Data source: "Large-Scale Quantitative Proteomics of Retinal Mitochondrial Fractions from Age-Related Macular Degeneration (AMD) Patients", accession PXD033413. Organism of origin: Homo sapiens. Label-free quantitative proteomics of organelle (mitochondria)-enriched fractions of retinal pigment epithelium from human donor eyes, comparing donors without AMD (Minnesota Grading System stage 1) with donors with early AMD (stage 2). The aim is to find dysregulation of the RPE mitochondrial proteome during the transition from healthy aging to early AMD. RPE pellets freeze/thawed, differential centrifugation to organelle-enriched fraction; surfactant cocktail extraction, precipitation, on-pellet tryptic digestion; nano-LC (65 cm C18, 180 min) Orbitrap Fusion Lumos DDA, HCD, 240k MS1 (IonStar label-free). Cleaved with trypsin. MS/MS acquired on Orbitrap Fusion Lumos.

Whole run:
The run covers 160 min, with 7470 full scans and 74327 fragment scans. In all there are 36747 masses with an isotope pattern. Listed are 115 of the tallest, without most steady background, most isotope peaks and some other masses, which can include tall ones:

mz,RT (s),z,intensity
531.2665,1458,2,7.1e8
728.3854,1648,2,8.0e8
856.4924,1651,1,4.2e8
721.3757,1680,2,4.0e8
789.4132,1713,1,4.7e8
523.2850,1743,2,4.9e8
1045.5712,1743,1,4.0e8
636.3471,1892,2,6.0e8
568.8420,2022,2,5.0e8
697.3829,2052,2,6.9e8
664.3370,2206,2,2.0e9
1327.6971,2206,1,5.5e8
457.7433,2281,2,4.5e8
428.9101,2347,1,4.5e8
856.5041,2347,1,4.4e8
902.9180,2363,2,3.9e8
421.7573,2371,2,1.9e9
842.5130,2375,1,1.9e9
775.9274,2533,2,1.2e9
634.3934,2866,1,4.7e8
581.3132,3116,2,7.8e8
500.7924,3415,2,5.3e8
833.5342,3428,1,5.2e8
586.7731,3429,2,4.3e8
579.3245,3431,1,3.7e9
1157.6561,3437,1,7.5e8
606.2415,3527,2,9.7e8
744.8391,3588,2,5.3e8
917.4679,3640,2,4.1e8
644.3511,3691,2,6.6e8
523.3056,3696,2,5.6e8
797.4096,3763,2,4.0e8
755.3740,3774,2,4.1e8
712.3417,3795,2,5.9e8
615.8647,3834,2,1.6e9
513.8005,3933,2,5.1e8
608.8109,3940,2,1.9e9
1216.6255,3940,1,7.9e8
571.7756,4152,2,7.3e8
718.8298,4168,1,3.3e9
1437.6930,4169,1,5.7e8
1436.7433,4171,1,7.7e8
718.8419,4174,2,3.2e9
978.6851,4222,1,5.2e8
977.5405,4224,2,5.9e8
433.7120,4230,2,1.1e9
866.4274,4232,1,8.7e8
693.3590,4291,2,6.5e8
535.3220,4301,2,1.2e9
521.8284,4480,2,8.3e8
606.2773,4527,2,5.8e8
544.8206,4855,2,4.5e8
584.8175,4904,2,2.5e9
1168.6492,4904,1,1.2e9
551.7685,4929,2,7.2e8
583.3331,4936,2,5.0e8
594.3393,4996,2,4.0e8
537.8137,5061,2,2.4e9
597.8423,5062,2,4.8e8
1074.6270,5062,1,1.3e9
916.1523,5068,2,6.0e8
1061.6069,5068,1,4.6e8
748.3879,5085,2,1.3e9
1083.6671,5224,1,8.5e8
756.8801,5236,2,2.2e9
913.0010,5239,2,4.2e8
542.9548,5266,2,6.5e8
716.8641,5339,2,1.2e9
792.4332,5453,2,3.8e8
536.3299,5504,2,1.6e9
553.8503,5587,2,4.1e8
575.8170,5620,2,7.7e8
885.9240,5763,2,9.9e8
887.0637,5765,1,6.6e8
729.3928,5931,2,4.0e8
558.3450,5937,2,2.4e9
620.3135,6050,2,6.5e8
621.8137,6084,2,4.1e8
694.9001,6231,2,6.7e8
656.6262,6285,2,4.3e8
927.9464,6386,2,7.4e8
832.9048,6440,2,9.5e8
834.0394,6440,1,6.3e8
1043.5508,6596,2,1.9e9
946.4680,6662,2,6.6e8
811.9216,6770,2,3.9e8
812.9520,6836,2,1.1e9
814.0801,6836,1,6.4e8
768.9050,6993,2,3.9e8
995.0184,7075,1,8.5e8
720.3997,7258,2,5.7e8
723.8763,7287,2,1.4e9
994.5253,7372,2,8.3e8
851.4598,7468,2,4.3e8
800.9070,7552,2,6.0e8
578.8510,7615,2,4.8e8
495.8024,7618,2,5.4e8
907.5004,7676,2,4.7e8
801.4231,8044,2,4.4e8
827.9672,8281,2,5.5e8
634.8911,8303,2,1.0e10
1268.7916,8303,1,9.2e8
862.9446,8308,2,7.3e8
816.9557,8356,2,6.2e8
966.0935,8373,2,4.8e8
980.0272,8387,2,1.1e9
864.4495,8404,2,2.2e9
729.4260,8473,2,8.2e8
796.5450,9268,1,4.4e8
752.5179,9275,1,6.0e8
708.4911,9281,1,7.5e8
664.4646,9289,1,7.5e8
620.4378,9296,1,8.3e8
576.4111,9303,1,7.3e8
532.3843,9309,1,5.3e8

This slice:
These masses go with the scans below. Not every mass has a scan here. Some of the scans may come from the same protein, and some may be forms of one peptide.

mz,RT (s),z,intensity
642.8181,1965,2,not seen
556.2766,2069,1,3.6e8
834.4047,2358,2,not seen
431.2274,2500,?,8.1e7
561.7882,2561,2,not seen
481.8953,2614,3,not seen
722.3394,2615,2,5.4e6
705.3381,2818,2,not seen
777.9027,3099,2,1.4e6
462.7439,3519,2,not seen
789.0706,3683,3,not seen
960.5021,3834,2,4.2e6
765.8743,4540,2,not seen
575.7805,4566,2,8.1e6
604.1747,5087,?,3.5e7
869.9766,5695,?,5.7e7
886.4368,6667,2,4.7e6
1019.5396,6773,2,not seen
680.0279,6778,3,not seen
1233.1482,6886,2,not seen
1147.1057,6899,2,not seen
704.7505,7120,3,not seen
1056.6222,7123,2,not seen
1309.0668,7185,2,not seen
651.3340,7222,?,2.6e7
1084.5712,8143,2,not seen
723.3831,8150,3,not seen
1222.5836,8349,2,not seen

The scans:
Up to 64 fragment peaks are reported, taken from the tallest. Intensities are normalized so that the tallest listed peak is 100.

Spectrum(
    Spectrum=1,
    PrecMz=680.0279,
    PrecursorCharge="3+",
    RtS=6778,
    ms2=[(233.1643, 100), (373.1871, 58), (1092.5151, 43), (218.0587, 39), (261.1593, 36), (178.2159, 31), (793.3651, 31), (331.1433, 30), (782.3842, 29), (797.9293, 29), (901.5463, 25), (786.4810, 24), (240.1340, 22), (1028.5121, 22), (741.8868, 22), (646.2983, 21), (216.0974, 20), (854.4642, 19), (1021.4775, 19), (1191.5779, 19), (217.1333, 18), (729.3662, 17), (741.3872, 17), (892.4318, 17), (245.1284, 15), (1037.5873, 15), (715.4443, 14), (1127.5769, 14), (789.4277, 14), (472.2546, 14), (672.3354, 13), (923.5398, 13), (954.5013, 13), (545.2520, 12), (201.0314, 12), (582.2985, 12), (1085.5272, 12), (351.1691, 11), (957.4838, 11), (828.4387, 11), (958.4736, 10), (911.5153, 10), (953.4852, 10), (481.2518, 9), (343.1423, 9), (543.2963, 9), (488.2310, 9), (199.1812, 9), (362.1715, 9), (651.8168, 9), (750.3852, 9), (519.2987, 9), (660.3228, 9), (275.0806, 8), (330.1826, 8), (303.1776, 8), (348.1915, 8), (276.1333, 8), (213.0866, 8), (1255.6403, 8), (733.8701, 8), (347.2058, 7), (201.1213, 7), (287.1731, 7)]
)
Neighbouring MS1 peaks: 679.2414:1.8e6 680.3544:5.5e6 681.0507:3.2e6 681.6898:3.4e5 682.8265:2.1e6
Leading candidate: GC(+57.02)LILSDELNHASLVLGAR, 0.99
Interpreted peaks: 218.0587 b2, 303.1776 y3, 331.1433 b3, 519.2987 y10++, 715.4443 y7, 741.3872 y14++, 741.8868 y14++ isotope, 786.4810 y8, 797.9293 y15++, 854.4642 y16++, 923.5398 y9, 1037.5873 y10
Apparently also in the isolation window: FLSQPFQVAEVFTGHM(+15.99)GK/3 at m/z 680.34, with 261.1593 b2, 348.1915 b3, 351.1691 y3, 488.2310 y4, 545.2520 y5, 646.2983 y6, 793.3651 y7, 892.4318 y8, 1021.4775 y9, 1092.5151 y10, 1191.5779 y11

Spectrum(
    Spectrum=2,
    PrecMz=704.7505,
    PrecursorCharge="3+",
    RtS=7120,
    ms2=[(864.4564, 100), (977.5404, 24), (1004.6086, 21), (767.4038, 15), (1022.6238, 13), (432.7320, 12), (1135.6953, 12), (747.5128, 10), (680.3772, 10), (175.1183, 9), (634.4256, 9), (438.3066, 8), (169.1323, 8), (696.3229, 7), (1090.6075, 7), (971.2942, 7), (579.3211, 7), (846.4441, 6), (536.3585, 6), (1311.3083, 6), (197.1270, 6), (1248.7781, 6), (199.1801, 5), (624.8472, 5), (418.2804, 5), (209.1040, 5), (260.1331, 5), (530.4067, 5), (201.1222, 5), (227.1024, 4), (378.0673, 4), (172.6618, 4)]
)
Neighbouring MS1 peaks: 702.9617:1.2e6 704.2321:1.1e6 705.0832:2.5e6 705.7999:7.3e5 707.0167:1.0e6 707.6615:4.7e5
Leading candidate: KPVIPVLSSTILPSTYQIR, 0.99
Interpreted peaks: 169.1323 internal PV-CO, 175.1183 y1, 197.1270 internal PV, 201.1222 internal LS, 432.7320 y7++, 438.3066 b4, 579.3211 y4, 634.4256 b6, 680.3772 y5, 747.5128 b7, 767.4038 y6, 846.4441 y7-H2O, 864.4564 y7, 977.5404 y8, 1004.6086 b10-H2O, 1022.6238 b10, 1135.6953 b11, 1248.7781 b12

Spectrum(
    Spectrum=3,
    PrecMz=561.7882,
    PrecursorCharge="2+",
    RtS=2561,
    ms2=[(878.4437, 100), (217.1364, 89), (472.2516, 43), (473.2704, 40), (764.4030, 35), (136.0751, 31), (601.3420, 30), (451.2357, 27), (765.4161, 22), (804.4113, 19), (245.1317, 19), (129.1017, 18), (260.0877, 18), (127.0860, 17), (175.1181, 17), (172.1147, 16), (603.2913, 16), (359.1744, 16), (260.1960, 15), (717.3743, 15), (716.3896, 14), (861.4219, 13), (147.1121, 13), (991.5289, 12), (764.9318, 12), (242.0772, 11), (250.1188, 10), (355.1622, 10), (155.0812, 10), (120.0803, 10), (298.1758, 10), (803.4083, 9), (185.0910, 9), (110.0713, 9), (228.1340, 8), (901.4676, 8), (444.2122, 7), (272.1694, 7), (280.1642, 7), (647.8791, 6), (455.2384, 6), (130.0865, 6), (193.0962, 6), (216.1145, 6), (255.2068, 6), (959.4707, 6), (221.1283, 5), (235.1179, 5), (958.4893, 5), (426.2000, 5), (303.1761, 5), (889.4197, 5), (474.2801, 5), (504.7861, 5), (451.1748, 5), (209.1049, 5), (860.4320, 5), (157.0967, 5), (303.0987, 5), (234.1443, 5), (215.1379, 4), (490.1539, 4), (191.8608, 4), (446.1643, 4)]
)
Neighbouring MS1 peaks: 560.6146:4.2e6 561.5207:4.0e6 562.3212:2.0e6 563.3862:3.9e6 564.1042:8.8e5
Leading candidate: MLNYQGLQR, 0.99
Interpreted peaks: 136.0751 imm. Y, 175.1181 y1, 217.1364 a2, 245.1317 b2, 303.1761 y2, 359.1744 b3, 601.3420 y5, 764.4030 y6, 861.4219 y7-NH3, 878.4437 y7, 991.5289 y8

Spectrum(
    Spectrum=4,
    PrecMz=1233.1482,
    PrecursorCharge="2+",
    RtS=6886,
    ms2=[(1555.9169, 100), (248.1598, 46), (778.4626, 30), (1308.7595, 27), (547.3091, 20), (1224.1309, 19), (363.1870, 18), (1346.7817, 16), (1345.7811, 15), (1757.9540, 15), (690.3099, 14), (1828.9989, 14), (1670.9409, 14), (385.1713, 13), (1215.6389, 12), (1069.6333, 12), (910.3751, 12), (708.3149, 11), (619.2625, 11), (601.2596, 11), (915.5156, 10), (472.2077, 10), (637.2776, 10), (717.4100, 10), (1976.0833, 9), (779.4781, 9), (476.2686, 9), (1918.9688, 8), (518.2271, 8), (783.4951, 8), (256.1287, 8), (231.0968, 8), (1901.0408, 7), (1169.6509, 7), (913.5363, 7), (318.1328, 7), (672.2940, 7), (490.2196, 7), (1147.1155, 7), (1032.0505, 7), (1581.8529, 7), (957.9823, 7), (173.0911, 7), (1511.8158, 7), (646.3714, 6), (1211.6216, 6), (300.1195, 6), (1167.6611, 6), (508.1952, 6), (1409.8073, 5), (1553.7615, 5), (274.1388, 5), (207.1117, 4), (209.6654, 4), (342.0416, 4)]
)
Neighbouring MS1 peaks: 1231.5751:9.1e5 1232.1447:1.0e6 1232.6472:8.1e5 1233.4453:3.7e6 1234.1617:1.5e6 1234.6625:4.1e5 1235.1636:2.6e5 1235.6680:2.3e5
Leading candidate: TATESFASDPILYRPVAVALDTK, 0.99
Interpreted peaks: 173.0911 b2, 231.0968 internal TE, 248.1598 y2, 256.1287 b3-H2O, 274.1388 b3, 300.1195 internal SDP, 363.1870 y3, 385.1713 b4-H2O, 472.2077 b5-H2O, 476.2686 y4, 490.2196 b5, 547.3091 y5, 619.2625 b6-H2O, 637.2776 b6, 646.3714 y6, 690.3099 b7-H2O, 708.3149 b7, 717.4100 y7, 778.4626 y14++, 910.3751 b9, 913.5363 y9, 1032.0505 y19++, 1069.6333 y10, 1147.1155 y21++, 1224.1309 prec-H2O++, 1345.7811 y12, 1346.7817 y12 isotope, 1555.9169 y14, 1670.9409 y15, 1757.9540 y16, 1828.9989 y17, 1918.9688 b18, 1976.0833 y18

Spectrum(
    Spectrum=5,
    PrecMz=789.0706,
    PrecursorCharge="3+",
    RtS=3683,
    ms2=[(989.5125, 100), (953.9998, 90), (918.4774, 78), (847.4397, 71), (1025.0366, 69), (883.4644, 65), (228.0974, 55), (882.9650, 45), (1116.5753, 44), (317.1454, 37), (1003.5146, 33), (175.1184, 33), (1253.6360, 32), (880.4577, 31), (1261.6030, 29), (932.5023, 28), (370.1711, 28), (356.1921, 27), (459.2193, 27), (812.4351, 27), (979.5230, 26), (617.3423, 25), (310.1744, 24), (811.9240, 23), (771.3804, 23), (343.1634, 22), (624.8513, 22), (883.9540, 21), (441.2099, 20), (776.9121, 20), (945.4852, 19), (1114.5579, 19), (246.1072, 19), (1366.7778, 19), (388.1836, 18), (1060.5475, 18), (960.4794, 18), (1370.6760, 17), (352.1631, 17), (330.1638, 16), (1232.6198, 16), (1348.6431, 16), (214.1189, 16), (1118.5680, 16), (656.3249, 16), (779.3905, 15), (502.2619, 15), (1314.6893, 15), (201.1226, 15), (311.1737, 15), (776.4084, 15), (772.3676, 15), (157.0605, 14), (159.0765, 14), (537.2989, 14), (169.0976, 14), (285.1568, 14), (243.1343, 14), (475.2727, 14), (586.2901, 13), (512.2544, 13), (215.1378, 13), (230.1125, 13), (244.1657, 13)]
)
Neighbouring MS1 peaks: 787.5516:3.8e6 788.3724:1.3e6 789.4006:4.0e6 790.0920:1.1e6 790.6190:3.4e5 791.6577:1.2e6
Leading candidate: SSAAAAAAAAAGQIHHVTQNGGLYK, 0.99
Interpreted peaks: 157.0605 b2-H2O, 159.0765 internal SA, 201.1226 internal VT, 214.1189 internal AAA, 228.0974 b3-H2O, 230.1125 internal TQ, 246.1072 b3, 285.1568 internal AAAA, 310.1744 y2, 317.1454 b4, 370.1711 b5-H2O, 388.1836 b5, 441.2099 b6-H2O, 459.2193 b6, 512.2544 b7-H2O, 537.2989 y5, 776.4084 y14++, 776.9121 y14++ isotope, 779.3905 y7, 811.9240 y15++, 847.4397 y16++, 880.4577 y8, 882.9650 y17++, 883.4644 y17++ isotope, 918.4774 y18++, 945.4852 y19-NH3++, 953.9998 y19++, 979.5230 y9, 989.5125 y20++, 1025.0366 y21++, 1060.5475 y22++, 1116.5753 y10, 1232.6198 b15-NH3, 1253.6360 y11

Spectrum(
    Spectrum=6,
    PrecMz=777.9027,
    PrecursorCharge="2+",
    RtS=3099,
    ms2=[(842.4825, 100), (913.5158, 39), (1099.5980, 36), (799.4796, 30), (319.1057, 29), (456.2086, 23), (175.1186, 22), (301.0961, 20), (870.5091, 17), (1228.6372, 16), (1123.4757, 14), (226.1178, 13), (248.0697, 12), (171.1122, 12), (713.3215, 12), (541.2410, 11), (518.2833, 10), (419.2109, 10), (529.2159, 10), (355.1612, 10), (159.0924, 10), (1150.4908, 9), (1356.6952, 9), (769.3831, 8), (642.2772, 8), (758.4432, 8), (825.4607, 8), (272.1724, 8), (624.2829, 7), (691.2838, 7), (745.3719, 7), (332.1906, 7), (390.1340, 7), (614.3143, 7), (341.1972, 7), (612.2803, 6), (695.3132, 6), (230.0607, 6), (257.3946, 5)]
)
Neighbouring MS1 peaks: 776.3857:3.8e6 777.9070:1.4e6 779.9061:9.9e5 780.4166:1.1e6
Leading candidate: TPQEWAPQTAR(+0.98)IR, 0.99
Interpreted peaks: 159.0924 imm. W, 171.1122 a2, 175.1186 y1, 226.1178 internal PQ, 355.1612 internal PQE, 456.2086 b4, 541.2410 internal PQEW, 624.2829 b5-H2O, 642.2772 b5, 695.3132 b6-H2O, 713.3215 b6, 769.3831 prec-NH3++, 825.4607 y7-NH3, 842.4825 y7, 913.5158 y8, 1099.5980 y9, 1228.6372 y10, 1356.6952 y11

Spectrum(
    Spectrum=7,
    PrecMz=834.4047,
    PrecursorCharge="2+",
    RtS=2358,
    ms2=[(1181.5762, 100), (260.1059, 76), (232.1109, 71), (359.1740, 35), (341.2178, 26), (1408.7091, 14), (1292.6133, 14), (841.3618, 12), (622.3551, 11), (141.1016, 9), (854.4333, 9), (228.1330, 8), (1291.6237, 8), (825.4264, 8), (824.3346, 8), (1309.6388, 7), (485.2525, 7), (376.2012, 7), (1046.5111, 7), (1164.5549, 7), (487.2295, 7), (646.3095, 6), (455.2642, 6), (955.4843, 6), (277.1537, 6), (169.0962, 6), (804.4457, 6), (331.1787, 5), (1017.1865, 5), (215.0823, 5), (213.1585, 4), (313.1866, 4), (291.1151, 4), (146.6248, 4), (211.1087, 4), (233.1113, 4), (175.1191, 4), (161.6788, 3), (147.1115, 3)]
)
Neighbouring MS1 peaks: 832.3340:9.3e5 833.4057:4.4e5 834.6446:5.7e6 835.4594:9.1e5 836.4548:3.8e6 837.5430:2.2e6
Leading candidate: C(+57.02)VVQPETGDLNNPPK, 0.99
Interpreted peaks: 147.1115 y1, 228.1330 internal VQ, 232.1109 a2, 260.1059 b2, 331.1787 a3, 341.2178 y3, 359.1740 b3, 455.2642 y4, 487.2295 b4, 646.3095 y12-H2O++, 854.4333 y8, 955.4843 y9, 1164.5549 y11-NH3, 1181.5762 y11, 1291.6237 y12-H2O, 1292.6133 y12-NH3, 1309.6388 y12, 1408.7091 y13

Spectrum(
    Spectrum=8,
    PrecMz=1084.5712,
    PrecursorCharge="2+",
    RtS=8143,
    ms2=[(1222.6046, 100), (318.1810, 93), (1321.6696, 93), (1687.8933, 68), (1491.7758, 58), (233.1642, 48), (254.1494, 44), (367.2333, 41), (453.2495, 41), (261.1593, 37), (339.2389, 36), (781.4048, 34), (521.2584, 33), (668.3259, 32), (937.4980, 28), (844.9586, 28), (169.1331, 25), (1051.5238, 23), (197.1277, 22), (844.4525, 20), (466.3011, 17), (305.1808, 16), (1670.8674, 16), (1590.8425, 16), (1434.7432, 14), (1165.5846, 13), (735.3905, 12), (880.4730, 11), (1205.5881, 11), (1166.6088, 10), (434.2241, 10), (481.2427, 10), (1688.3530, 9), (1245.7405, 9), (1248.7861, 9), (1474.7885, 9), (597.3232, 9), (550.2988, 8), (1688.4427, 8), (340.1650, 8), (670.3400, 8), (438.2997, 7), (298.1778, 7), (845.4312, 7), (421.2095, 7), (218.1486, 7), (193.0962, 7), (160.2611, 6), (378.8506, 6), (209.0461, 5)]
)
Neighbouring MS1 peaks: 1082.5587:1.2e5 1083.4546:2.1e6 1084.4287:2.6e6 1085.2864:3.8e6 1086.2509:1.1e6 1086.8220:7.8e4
Leading candidate: IFGYPVGIVGNNGVLFSESAK, 0.99
Interpreted peaks: 169.1331 internal PV-CO, 197.1277 internal PV, 218.1486 y2, 233.1642 a2, 254.1494 internal PVG, 261.1593 b2, 305.1808 y3, 318.1810 b3, 367.2333 internal PVGI, 434.2241 y4, 453.2495 a4, 466.3011 internal PVGIV, 481.2427 b4, 521.2584 y5, 668.3259 y6, 781.4048 y7, 844.4525 y17++, 844.9586 y17++ isotope, 880.4730 y8, 937.4980 y9, 1165.5846 y11, 1205.5881 y12-NH3, 1222.6046 y12, 1321.6696 y13, 1434.7432 y14, 1491.7758 y15, 1590.8425 y16, 1670.8674 y17-NH3, 1687.8933 y17

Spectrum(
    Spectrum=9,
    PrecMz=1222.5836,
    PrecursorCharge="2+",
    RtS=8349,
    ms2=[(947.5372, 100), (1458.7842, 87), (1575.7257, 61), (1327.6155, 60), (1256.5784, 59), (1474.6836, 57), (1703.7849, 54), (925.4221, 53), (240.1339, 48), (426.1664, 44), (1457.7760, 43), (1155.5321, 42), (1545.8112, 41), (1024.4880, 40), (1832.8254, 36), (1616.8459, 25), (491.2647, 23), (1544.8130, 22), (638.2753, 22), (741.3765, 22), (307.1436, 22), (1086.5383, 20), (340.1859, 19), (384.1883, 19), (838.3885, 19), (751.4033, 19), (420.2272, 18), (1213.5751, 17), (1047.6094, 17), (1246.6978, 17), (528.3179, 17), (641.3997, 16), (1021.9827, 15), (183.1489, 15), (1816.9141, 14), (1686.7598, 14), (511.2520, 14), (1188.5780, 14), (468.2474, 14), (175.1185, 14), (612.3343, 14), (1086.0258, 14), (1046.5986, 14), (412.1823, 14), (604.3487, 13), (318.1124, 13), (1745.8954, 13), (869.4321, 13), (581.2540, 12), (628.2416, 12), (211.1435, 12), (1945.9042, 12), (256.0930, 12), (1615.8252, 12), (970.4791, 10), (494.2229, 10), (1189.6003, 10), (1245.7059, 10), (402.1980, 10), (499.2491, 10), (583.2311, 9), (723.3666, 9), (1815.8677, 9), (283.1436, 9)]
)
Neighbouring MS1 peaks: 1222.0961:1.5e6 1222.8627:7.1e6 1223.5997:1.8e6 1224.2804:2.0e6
Leading candidate: GSEKPLEQTFATMVSSLGSGMMR, 0.99
Interpreted peaks: 175.1185 y1, 183.1489 internal PL-CO, 211.1435 internal PL, 256.0930 b3-H2O, 340.1859 internal PLE, 384.1883 b4-H2O, 402.1980 b4, 468.2474 internal PLEQ, 494.2229 y4, 499.2491 b5, 581.2540 y5, 612.3343 b6, 638.2753 y6, 723.3666 b7-H2O, 741.3765 b7, 838.3885 y8, 869.4321 b8, 925.4221 y9, 970.4791 b9, 1021.9827 y19++, 1024.4880 y10, 1086.0258 y20++, 1155.5321 y11, 1188.5780 b11, 1213.5751 prec-H2O++, 1256.5784 y12, 1327.6155 y13, 1474.6836 y14, 1575.7257 y15, 1686.7598 y16-NH3, 1703.7849 y16, 1832.8254 y17, 1945.9042 y18
Apparently also in the isolation window: FYDMAAEASPDAQVPVFLALC(+57.02)K/2 at m/z 1222.09, with 307.1436 y2, 420.2272 y3, 426.1664 b3, 491.2647 y4, 604.3487 y5, 628.2416 b5, 947.5372 y8, 1046.5986 y9, 1245.7059 y11, 1457.7760 y13, 1544.8130 y14

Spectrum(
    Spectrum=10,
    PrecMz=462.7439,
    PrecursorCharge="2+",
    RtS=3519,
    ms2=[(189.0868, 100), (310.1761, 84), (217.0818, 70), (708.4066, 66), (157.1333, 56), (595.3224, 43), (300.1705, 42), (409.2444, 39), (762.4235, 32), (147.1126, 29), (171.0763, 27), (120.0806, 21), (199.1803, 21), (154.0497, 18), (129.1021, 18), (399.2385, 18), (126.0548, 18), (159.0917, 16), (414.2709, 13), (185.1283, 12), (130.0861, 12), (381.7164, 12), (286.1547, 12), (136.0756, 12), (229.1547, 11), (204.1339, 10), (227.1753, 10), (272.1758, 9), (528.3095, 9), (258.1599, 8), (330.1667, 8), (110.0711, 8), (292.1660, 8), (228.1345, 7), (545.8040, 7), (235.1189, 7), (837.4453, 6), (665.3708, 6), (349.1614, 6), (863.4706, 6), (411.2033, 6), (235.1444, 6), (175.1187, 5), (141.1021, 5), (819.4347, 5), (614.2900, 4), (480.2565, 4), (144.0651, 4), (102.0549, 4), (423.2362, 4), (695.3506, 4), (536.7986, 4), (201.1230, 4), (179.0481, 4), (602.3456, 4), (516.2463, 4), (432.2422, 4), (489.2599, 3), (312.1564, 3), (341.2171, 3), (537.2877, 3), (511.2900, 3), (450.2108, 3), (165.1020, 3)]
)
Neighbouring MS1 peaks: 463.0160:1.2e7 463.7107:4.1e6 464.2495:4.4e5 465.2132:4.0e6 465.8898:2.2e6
Leading candidate: SELWVYK, 0.99
Interpreted peaks: 102.0549 imm. E, 129.1021 y1-H2O, 130.0861 y1-NH3, 136.0756 imm. Y, 147.1126 y1, 159.0917 imm. W, 189.0868 a2, 217.0818 b2, 258.1599 internal WV-CO, 272.1758 internal LW-CO, 286.1547 internal WV, 292.1660 y2-H2O, 300.1705 internal LW, 310.1761 y2, 312.1564 b3-H2O, 330.1667 b3, 399.2385 internal LWV, 409.2444 y3, 516.2463 b4, 595.3224 y4, 708.4066 y5, 819.4347 y6-H2O, 837.4453 y6

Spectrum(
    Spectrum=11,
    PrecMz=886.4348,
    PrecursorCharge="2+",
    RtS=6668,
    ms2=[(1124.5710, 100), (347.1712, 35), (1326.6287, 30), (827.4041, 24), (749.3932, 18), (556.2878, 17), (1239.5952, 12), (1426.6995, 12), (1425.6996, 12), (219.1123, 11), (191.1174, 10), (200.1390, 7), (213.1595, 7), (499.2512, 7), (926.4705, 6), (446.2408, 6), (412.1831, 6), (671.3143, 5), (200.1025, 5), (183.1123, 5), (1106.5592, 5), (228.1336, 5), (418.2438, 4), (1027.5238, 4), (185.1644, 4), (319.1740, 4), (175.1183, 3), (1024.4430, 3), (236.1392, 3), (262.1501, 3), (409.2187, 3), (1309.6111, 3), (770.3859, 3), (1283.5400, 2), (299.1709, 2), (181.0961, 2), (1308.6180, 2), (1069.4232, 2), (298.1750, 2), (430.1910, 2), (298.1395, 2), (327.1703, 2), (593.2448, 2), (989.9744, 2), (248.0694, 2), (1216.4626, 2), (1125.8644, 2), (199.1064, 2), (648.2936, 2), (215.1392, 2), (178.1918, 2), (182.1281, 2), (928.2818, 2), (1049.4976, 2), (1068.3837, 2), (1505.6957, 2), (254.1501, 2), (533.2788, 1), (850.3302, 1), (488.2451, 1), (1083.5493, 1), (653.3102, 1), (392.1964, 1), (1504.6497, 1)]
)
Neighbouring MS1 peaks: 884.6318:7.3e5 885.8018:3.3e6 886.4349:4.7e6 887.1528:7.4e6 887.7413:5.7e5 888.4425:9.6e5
Leading candidate: FAQVSDPTVGVDFFSR, 0.99
Interpreted peaks: 175.1183 y1, 181.0961 internal PT-H2O, 191.1174 a2, 199.1064 internal PT, 200.1025 internal AQ, 200.1390 internal QV-CO, 219.1123 b2, 228.1336 internal QV, 262.1501 y2, 298.1750 internal PTV, 299.1709 internal AQV, 319.1740 a3, 347.1712 b3, 392.1964 y3-NH3, 409.2187 y3, 418.2438 a4, 430.1910 internal QVSD, 446.2408 b4, 556.2878 y4, 648.2936 b6, 653.3102 y5-H2O, 671.3143 y5, 770.3859 y6, 827.4041 y7, 926.4705 y8, 1027.5238 y9, 1083.5493 b11-H2O, 1106.5592 y10-H2O, 1124.5710 y10, 1239.5952 y11, 1308.6180 y12-H2O, 1309.6111 y12-NH3, 1326.6287 y12, 1425.6996 y13, 1426.6995 y13 isotope

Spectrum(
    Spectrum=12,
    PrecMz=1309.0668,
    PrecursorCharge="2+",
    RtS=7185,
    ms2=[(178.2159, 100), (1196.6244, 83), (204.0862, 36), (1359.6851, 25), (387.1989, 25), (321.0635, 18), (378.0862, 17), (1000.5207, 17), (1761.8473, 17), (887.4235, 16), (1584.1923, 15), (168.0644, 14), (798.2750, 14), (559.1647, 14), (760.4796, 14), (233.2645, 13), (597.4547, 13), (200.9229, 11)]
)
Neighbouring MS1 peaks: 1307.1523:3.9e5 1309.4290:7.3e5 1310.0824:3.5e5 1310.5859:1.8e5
Leading candidate: C(+57.02)C(+57.02)GVTDYTDWYPVLGENTVPDR, 0.90
Interpreted peaks: 321.0635 b2, 378.0862 b3, 387.1989 y3, 887.4235 y8, 1000.5207 y9, 1196.6244 y11, 1359.6851 y12, 1761.8473 y15

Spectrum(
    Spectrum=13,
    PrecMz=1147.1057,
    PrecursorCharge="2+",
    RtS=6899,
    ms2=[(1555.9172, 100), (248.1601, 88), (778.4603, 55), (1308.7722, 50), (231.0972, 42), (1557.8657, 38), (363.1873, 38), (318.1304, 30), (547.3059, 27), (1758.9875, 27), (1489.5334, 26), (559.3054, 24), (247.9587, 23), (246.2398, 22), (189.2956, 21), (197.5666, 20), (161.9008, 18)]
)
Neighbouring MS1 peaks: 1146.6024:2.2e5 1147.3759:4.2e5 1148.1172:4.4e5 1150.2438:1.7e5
Against scan 4, the neutral mass is about 172.09 Da lighter. Recurring here: scan 4's y2, y3, y5, y14 and y14++. Shifted by that mass: that scan's b5 to 318.1304 (b3 here).
Leading candidate: TESFASDPILYRPVAVALDTK, 0.90
Interpreted peaks: 231.0972 b2, 248.1601 y2, 318.1304 b3, 363.1873 y3, 547.3059 y5, 778.4603 y14++, 1555.9172 y14

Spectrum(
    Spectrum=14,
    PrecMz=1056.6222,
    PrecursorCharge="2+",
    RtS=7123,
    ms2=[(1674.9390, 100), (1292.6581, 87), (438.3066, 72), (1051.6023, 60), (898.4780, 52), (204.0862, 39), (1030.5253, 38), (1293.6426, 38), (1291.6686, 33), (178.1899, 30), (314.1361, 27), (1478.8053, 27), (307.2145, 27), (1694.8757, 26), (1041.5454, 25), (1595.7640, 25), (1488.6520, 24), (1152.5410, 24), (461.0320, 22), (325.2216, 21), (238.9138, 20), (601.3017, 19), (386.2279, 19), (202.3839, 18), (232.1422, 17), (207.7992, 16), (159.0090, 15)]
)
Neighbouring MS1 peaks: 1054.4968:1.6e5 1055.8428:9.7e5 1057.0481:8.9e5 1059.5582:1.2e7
Leading candidate: KPVIPVLSSTILPSTYQIR, 0.60; or none of these, 0.40
Interpreted peaks: 307.2145 b3-H2O, 325.2216 b3, 438.3066 b4, 1478.8053 y13, 1674.9390 y15

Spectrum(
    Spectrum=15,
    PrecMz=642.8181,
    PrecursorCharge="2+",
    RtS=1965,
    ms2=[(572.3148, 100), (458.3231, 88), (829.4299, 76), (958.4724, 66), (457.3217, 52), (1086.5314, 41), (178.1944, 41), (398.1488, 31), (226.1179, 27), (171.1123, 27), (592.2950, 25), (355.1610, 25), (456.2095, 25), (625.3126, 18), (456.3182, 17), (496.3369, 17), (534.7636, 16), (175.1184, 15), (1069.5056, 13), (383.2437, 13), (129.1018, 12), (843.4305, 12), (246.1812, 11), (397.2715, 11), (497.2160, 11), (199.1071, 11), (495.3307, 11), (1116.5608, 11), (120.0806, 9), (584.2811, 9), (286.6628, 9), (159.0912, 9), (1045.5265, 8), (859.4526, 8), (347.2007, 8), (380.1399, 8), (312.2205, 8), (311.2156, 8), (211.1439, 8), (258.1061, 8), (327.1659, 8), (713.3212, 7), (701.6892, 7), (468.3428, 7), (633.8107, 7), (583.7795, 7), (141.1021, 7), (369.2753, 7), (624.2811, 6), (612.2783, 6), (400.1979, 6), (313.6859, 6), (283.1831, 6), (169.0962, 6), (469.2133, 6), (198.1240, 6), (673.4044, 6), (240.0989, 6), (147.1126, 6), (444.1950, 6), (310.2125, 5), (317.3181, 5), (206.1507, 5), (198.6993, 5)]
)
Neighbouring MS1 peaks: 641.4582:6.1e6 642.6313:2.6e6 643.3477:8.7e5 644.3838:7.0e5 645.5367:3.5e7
Relative to scan 6, this peptide measures about 270.17 Da lighter. The peaks in common include scan 6's b4, b6 and y1. Shifted by that mass: that scan's y7 to 572.3148 (y5 here), y9 to 829.4299 (y7 here), y10 to 958.4724 (y8 here), y11 to 1086.5314 (y9 here).
Leading candidate: TPQEWAPQTAR, 0.99
Interpreted peaks: 141.1021 internal AP-CO, 159.0912 imm. W, 169.0962 internal AP, 171.1123 a2, 175.1184 y1, 198.1240 internal PQ-CO, 199.1071 b2, 226.1179 internal PQ, 240.0989 internal QE-H2O, 258.1061 internal QE, 286.6628 y5++, 327.1659 b3, 347.2007 y3, 355.1610 internal PQE, 456.2095 b4, 534.7636 y9-H2O++, 572.3148 y5, 583.7795 y10-NH3++, 584.2811 y10-NH3++ isotope, 592.2950 y10++, 612.2783 internal PQEWA, 624.2811 b5-H2O, 633.8107 prec-H2O++, 713.3212 b6, 829.4299 y7, 958.4724 y8, 1069.5056 y9-NH3, 1086.5314 y9

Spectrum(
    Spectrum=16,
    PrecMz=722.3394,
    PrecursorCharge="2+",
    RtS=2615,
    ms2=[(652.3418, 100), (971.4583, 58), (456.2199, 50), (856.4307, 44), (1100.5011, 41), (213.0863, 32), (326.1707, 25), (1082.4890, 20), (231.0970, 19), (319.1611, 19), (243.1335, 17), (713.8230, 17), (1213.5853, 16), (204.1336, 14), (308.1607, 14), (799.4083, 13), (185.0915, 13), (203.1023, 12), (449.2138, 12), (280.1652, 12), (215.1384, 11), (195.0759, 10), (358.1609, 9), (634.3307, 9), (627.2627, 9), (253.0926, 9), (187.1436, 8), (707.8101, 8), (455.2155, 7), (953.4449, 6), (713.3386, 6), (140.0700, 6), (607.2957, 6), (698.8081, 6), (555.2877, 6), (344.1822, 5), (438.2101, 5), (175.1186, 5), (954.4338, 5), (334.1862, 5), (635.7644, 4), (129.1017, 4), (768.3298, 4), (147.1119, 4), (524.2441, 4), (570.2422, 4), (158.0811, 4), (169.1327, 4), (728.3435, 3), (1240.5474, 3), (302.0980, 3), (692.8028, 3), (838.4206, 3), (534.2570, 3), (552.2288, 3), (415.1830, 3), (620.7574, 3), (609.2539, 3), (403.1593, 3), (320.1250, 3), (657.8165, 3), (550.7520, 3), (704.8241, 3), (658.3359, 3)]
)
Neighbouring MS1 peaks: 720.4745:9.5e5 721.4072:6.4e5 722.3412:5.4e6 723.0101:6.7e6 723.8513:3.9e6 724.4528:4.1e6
Leading candidate: ETLEDGFPVHDGK, 0.99
Interpreted peaks: 129.1017 y1-H2O, 147.1119 y1, 187.1436 internal TL-CO, 203.1023 a2, 204.1336 y2, 213.0863 b2-H2O, 215.1384 internal TL, 231.0970 b2, 243.1335 internal LE, 253.0926 internal HD, 302.0980 internal EDG, 319.1611 y3, 320.1250 internal DGF, 326.1707 b3-H2O, 334.1862 internal PVH, 344.1822 b3, 358.1609 internal LED, 415.1830 internal LEDG, 438.2101 y4-H2O, 449.2138 internal PVHD, 455.2155 b4-H2O, 456.2199 y4, 550.7520 y10++, 555.2877 y5, 570.2422 b5-H2O, 607.2957 y11++, 627.2627 b6-H2O, 634.3307 y6-H2O, 652.3418 y6, 657.8165 y12++, 713.3386 prec-H2O++, 713.8230 prec-NH3++, 799.4083 y7, 838.4206 y8-H2O, 856.4307 y8, 953.4449 y9-H2O, 954.4338 y9-NH3, 971.4583 y9, 1082.4890 y10-H2O, 1100.5011 y10, 1213.5853 y11, 1240.5474 b11

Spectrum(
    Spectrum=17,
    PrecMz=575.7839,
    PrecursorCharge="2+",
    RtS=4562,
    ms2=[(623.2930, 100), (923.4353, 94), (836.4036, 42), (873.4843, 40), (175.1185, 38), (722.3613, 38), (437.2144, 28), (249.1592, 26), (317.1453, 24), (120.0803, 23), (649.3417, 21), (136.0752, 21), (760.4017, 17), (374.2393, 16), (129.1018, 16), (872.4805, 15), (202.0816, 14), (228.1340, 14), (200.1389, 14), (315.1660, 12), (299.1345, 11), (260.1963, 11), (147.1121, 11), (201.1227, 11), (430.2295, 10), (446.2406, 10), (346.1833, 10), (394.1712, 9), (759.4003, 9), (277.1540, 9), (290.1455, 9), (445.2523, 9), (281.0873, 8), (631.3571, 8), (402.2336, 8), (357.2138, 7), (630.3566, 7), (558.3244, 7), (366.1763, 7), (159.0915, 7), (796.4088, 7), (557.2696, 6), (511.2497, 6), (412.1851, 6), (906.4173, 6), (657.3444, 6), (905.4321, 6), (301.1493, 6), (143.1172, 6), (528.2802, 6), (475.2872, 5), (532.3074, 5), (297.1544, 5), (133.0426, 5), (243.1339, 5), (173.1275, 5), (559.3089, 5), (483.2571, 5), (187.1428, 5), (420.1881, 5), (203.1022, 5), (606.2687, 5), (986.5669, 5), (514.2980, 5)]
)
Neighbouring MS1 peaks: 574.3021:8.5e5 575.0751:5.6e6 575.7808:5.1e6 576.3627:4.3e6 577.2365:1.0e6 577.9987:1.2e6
Leading candidate: GGISNVWFDR, 0.99
Interpreted peaks: 120.0803 imm. F, 159.0915 imm. W, 173.1275 internal IS-CO, 175.1185 y1, 200.1389 a3, 201.1227 internal IS, 202.0816 internal SN, 228.1340 b3, 290.1455 y2, 297.1544 b4-H2O, 301.1493 internal SNV, 315.1660 b4, 412.1851 b5-NH3, 420.1881 y3-NH3, 437.2144 y3, 511.2497 b6-NH3, 528.2802 b6, 606.2687 y4-NH3, 623.2930 y4, 722.3613 y5, 836.4036 y6, 905.4321 y7-H2O, 906.4173 y7-NH3, 923.4353 y7

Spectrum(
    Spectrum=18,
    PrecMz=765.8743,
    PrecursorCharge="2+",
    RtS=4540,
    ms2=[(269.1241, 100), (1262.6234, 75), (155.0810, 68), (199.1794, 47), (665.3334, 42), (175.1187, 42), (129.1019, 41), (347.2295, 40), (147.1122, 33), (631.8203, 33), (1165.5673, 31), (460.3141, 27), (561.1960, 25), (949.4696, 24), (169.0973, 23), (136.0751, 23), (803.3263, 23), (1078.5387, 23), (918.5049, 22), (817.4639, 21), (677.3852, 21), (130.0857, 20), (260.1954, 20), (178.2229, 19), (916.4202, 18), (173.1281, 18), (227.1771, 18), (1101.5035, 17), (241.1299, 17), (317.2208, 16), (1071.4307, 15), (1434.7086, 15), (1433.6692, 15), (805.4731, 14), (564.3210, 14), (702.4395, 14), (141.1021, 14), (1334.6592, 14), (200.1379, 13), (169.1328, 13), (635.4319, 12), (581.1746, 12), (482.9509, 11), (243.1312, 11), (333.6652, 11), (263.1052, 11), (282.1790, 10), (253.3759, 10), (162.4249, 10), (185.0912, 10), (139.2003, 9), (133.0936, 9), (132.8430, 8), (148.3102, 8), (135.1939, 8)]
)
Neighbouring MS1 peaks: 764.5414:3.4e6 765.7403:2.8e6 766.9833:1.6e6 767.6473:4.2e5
Leading candidate: PGNPSC(+57.02)TDLELSLK, 0.99
Interpreted peaks: 129.1019 y1-H2O, 130.0857 y1-NH3, 147.1122 y1, 155.0810 b2, 185.0912 internal PS, 241.1299 a3, 243.1312 internal LE, 260.1954 y2, 269.1241 b3, 347.2295 y3, 460.3141 y4, 561.1960 internal PSC(+57.02)TD, 631.8203 y11++, 702.4395 y6, 817.4639 y7, 918.5049 y8, 1071.4307 b10, 1078.5387 y9, 1165.5673 y10, 1262.6234 y11, 1433.6692 y13

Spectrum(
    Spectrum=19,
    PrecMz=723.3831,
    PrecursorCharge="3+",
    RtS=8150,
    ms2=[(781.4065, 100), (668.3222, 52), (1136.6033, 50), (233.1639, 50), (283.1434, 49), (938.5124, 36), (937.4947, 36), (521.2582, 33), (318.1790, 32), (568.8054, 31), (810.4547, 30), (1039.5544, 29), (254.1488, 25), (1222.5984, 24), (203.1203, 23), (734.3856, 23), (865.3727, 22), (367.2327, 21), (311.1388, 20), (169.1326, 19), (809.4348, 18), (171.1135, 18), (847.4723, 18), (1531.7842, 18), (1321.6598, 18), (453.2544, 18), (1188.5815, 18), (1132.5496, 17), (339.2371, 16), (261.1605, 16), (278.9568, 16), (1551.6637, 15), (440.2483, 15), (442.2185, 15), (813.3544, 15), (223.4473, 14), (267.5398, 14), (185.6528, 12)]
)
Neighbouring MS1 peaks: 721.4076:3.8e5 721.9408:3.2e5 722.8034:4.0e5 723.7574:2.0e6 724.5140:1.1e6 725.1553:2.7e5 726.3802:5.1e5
The same neutral mass as scan 8, at another charge and at about the same time. Shared peaks include scan 8's b2, b3, y5, y6, y7, y9, y12 and y13.
Leading candidate: IFGYPVGIVGNNGVLFSESAK, 0.90
Interpreted peaks: 171.1135 internal GI, 233.1639 a2, 254.1488 internal PVG, 261.1605 b2, 318.1790 b3, 367.2327 internal PVGI, 521.2582 y5, 668.3222 y6, 734.3856 b7, 781.4065 y7, 847.4723 b8, 937.4947 y9, 1222.5984 y12, 1321.6598 y13

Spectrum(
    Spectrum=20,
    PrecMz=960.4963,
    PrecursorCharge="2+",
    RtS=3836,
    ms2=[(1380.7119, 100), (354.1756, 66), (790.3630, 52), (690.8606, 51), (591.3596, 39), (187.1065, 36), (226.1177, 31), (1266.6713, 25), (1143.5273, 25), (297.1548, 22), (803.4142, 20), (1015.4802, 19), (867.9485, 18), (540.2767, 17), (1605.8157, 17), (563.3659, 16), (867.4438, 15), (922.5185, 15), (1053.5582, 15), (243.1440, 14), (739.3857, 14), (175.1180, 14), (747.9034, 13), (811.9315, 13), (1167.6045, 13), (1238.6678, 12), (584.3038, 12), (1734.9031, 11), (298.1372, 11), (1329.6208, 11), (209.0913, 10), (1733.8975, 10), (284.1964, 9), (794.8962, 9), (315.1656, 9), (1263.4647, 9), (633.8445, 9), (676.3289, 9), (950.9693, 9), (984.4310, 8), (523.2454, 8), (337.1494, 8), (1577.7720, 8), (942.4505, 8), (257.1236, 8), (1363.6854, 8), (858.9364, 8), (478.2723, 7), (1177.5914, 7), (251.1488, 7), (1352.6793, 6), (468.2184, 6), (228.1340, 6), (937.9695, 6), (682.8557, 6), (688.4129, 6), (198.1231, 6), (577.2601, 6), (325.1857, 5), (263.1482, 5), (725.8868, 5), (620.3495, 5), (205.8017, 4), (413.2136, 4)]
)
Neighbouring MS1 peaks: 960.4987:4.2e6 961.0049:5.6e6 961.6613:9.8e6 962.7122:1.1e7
Leading candidate: IGLLGHPPHMNVNPQQPA, 0.99
Interpreted peaks: 187.1065 y2, 198.1231 internal PQ-CO, 226.1177 internal PQ, 257.1236 internal QQ, 284.1964 b3, 297.1548 y3-H2O, 298.1372 y3-NH3, 315.1656 y3, 354.1756 internal PQQ, 468.2184 internal NPQQ, 523.2454 y5-NH3, 540.2767 y5, 563.3659 a6, 584.3038 b11++, 591.3596 b6, 633.8445 b12++, 688.4129 b7, 690.8606 b13++, 739.3857 b14++, 794.8962 b15-NH3++, 803.4142 b15++, 858.9364 b16-NH3++, 922.5185 b9, 1053.5582 b10, 1167.6045 b11, 1266.6713 b12, 1329.6208 y12, 1363.6854 b13-NH3, 1380.7119 b13, 1605.8157 b15, 1733.8975 b16, 1734.9031 b16 isotope

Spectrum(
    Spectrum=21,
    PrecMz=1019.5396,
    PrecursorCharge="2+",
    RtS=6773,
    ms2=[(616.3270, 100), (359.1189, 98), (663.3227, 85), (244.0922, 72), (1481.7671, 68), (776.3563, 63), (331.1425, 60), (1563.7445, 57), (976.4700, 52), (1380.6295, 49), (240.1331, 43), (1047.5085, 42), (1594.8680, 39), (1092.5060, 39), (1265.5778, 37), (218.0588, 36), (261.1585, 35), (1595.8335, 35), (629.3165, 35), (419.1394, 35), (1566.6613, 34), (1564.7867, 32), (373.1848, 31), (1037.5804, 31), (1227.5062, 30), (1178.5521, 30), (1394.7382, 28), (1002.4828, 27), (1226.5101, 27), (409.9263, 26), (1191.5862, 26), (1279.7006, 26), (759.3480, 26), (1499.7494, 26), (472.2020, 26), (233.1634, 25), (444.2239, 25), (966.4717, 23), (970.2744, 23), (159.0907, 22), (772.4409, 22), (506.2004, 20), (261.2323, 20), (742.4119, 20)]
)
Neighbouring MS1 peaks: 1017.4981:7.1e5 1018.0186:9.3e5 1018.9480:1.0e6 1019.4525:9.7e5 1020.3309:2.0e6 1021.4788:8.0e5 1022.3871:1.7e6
The same neutral mass as scan 1, at another charge and at about the same time. Recurring here: that scan's b2, b3 and y10.
Leading candidate: GC(+57.02)LILSDELNHASLVLGAR, 0.90
Interpreted peaks: 218.0588 b2, 331.1425 b3, 444.2239 b4, 1037.5804 y10, 1279.7006 y12, 1394.7382 y13, 1481.7671 y14, 1594.8680 y15

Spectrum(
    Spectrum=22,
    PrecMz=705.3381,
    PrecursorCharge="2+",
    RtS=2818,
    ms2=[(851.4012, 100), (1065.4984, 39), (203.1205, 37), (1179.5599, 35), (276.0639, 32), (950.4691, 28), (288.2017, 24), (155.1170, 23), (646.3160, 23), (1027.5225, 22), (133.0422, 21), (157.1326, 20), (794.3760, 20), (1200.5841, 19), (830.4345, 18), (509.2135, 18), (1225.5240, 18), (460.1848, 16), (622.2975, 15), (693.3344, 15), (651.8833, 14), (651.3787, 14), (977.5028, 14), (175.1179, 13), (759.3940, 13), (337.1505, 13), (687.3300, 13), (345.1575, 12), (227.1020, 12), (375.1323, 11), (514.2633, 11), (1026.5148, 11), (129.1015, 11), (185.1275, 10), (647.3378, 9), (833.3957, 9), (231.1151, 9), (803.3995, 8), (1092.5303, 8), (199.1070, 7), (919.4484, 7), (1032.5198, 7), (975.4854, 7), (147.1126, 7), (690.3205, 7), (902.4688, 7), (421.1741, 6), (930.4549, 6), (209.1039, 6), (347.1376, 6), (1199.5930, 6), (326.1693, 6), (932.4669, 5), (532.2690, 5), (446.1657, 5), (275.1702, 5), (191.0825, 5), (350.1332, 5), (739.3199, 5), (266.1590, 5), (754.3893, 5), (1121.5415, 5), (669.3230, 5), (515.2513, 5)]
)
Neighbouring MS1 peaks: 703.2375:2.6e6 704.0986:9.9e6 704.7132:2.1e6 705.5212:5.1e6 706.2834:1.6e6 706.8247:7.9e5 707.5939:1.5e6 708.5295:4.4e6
Leading candidate: VMSDFAINQEQK, 0.99
Interpreted peaks: 129.1015 y1-H2O, 147.1126 y1, 203.1205 a2, 231.1151 b2, 275.1702 y2, 350.1332 internal SDF, 514.2633 y4-H2O, 532.2690 y4, 646.3160 y5, 759.3940 y6, 830.4345 y7, 977.5028 y8, 1092.5303 y9, 1179.5599 y10
Apparently also in the isolation window: ALC(+57.02)DVGTAISC(+57.02)SR/2 at m/z 705.33, with 175.1179 y1, 185.1275 b2, 345.1575 b3, 460.1848 b4, 509.2135 y4, 622.2975 y5, 693.3344 y6, 794.3760 y7, 851.4012 y8, 950.4691 y9, 1065.4984 y10, 1225.5240 y11

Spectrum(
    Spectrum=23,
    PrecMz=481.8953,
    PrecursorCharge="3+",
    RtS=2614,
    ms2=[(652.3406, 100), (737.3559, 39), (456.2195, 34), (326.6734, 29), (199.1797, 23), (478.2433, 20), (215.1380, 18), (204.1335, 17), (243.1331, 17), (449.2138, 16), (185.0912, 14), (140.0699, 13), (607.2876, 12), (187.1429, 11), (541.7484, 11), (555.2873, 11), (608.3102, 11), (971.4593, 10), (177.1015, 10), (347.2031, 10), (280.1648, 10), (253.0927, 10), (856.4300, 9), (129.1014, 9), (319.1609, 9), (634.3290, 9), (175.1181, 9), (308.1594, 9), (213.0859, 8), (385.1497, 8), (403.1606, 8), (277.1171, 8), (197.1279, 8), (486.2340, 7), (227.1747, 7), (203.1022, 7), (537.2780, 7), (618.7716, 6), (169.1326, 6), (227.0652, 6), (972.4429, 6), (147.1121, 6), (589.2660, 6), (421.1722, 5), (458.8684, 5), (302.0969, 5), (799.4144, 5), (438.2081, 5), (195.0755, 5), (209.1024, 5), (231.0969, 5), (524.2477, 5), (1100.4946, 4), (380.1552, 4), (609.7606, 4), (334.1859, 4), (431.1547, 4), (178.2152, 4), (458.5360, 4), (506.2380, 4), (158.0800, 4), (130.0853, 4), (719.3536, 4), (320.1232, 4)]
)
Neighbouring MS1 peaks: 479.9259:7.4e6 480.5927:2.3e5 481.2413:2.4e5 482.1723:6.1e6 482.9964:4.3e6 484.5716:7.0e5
The same neutral mass as scan 16, in a different charge state and at about the same time. The peaks in common include scan 16's y3, y4, y5, y6, y7, y8, y9 and y10.
Leading candidate: ETLEDGFPVHDGK, 0.99
Interpreted peaks: 129.1014 y1-H2O, 130.0853 y1-NH3, 147.1121 y1, 169.1326 internal PV-CO, 187.1429 internal TL-CO, 197.1279 internal PV, 203.1022 a2, 204.1335 y2, 213.0859 b2-H2O, 215.1380 internal TL, 231.0969 b2, 243.1331 internal LE, 253.0927 internal HD, 302.0969 internal EDG, 319.1609 y3, 320.1232 internal DGF, 326.6734 y6++, 334.1859 internal PVH, 438.2081 y4-H2O, 449.2138 internal PVHD, 456.2195 y4, 486.2340 y9++, 506.2380 internal PVHDG, 537.2780 y5-H2O, 541.7484 y10-H2O++, 555.2873 y5, 634.3290 y6-H2O, 652.3406 y6, 799.4144 y7, 856.4300 y8, 971.4593 y9, 1100.4946 y10

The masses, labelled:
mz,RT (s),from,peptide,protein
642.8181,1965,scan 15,TPQEWAPQTAR,TOR1AIP1
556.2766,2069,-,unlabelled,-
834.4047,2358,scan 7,C(+57.02)VVQPETGDLNNPPK,ITPR1
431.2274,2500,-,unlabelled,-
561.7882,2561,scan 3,MLNYQGLQR,GALC
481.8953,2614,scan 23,ETLEDGFPVHDGK,HMOX2
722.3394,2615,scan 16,ETLEDGFPVHDGK,HMOX2
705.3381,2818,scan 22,VMSDFAINQEQK,PTCD3
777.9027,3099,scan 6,TPQEWAPQTAR(+0.98)IR,TOR1AIP1
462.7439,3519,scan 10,SELWVYK,ITPR1
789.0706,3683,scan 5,SSAAAAAAAAAGQIHHVTQNGGLYK,SPTLC2
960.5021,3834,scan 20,IGLLGHPPHMNVNPQQPA,ITPR1
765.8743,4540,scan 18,PGNPSC(+57.02)TDLELSLK,AP1B1
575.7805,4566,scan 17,GGISNVWFDR,LYPLAL1
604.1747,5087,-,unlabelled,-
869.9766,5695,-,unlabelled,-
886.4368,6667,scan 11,FAQVSDPTVGVDFFSR,RAB39B
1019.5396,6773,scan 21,GC(+57.02)LILSDELNHASLVLGAR,SPTLC2
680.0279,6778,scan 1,GC(+57.02)LILSDELNHASLVLGAR,SPTLC2
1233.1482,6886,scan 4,TATESFASDPILYRPVAVALDTK,PKM
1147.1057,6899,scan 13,TESFASDPILYRPVAVALDTK,PKM
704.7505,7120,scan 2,KPVIPVLSSTILPSTYQIR,PIK3R4
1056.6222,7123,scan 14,KPVIPVLSSTILPSTYQIR (uncertain),"PIK3R4, if the peptide is right"
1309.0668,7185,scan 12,C(+57.02)C(+57.02)GVTDYTDWYPVLGENTVPDR,TSPAN9
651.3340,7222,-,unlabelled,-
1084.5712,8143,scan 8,IFGYPVGIVGNNGVLFSESAK,MCCC2
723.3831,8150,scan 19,IFGYPVGIVGNNGVLFSESAK,MCCC2
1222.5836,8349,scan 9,GSEKPLEQTFATMVSSLGSGMMR,SACM1L

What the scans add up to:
- Scans 1, 5 and 21: 2 peptides of Serine palmitoyltransferase 2 (SPTLC2, O15270). These scans cover residues 32-56 and 253-271 of its 562 residues.
- Scans 4 and 13: 2 peptides of Pyruvate kinase PKM (PKM, P14618). These scans cover residues 93-115 of its 531 residues.
- Scans 6 and 15: 2 peptides of Torsin-1A-interacting protein 1 (TOR1AIP1, Q5JTV8). These scans cover residues 286-298 of its 583 residues.
- Scans 7, 10 and 20: 3 peptides of Inositol 1,4,5-trisphosphate-gated calcium channel ITPR1 (ITPR1, Q14643). These scans cover residues 37-51, 1139-1145 and 2741-2758 of its 2758 residues.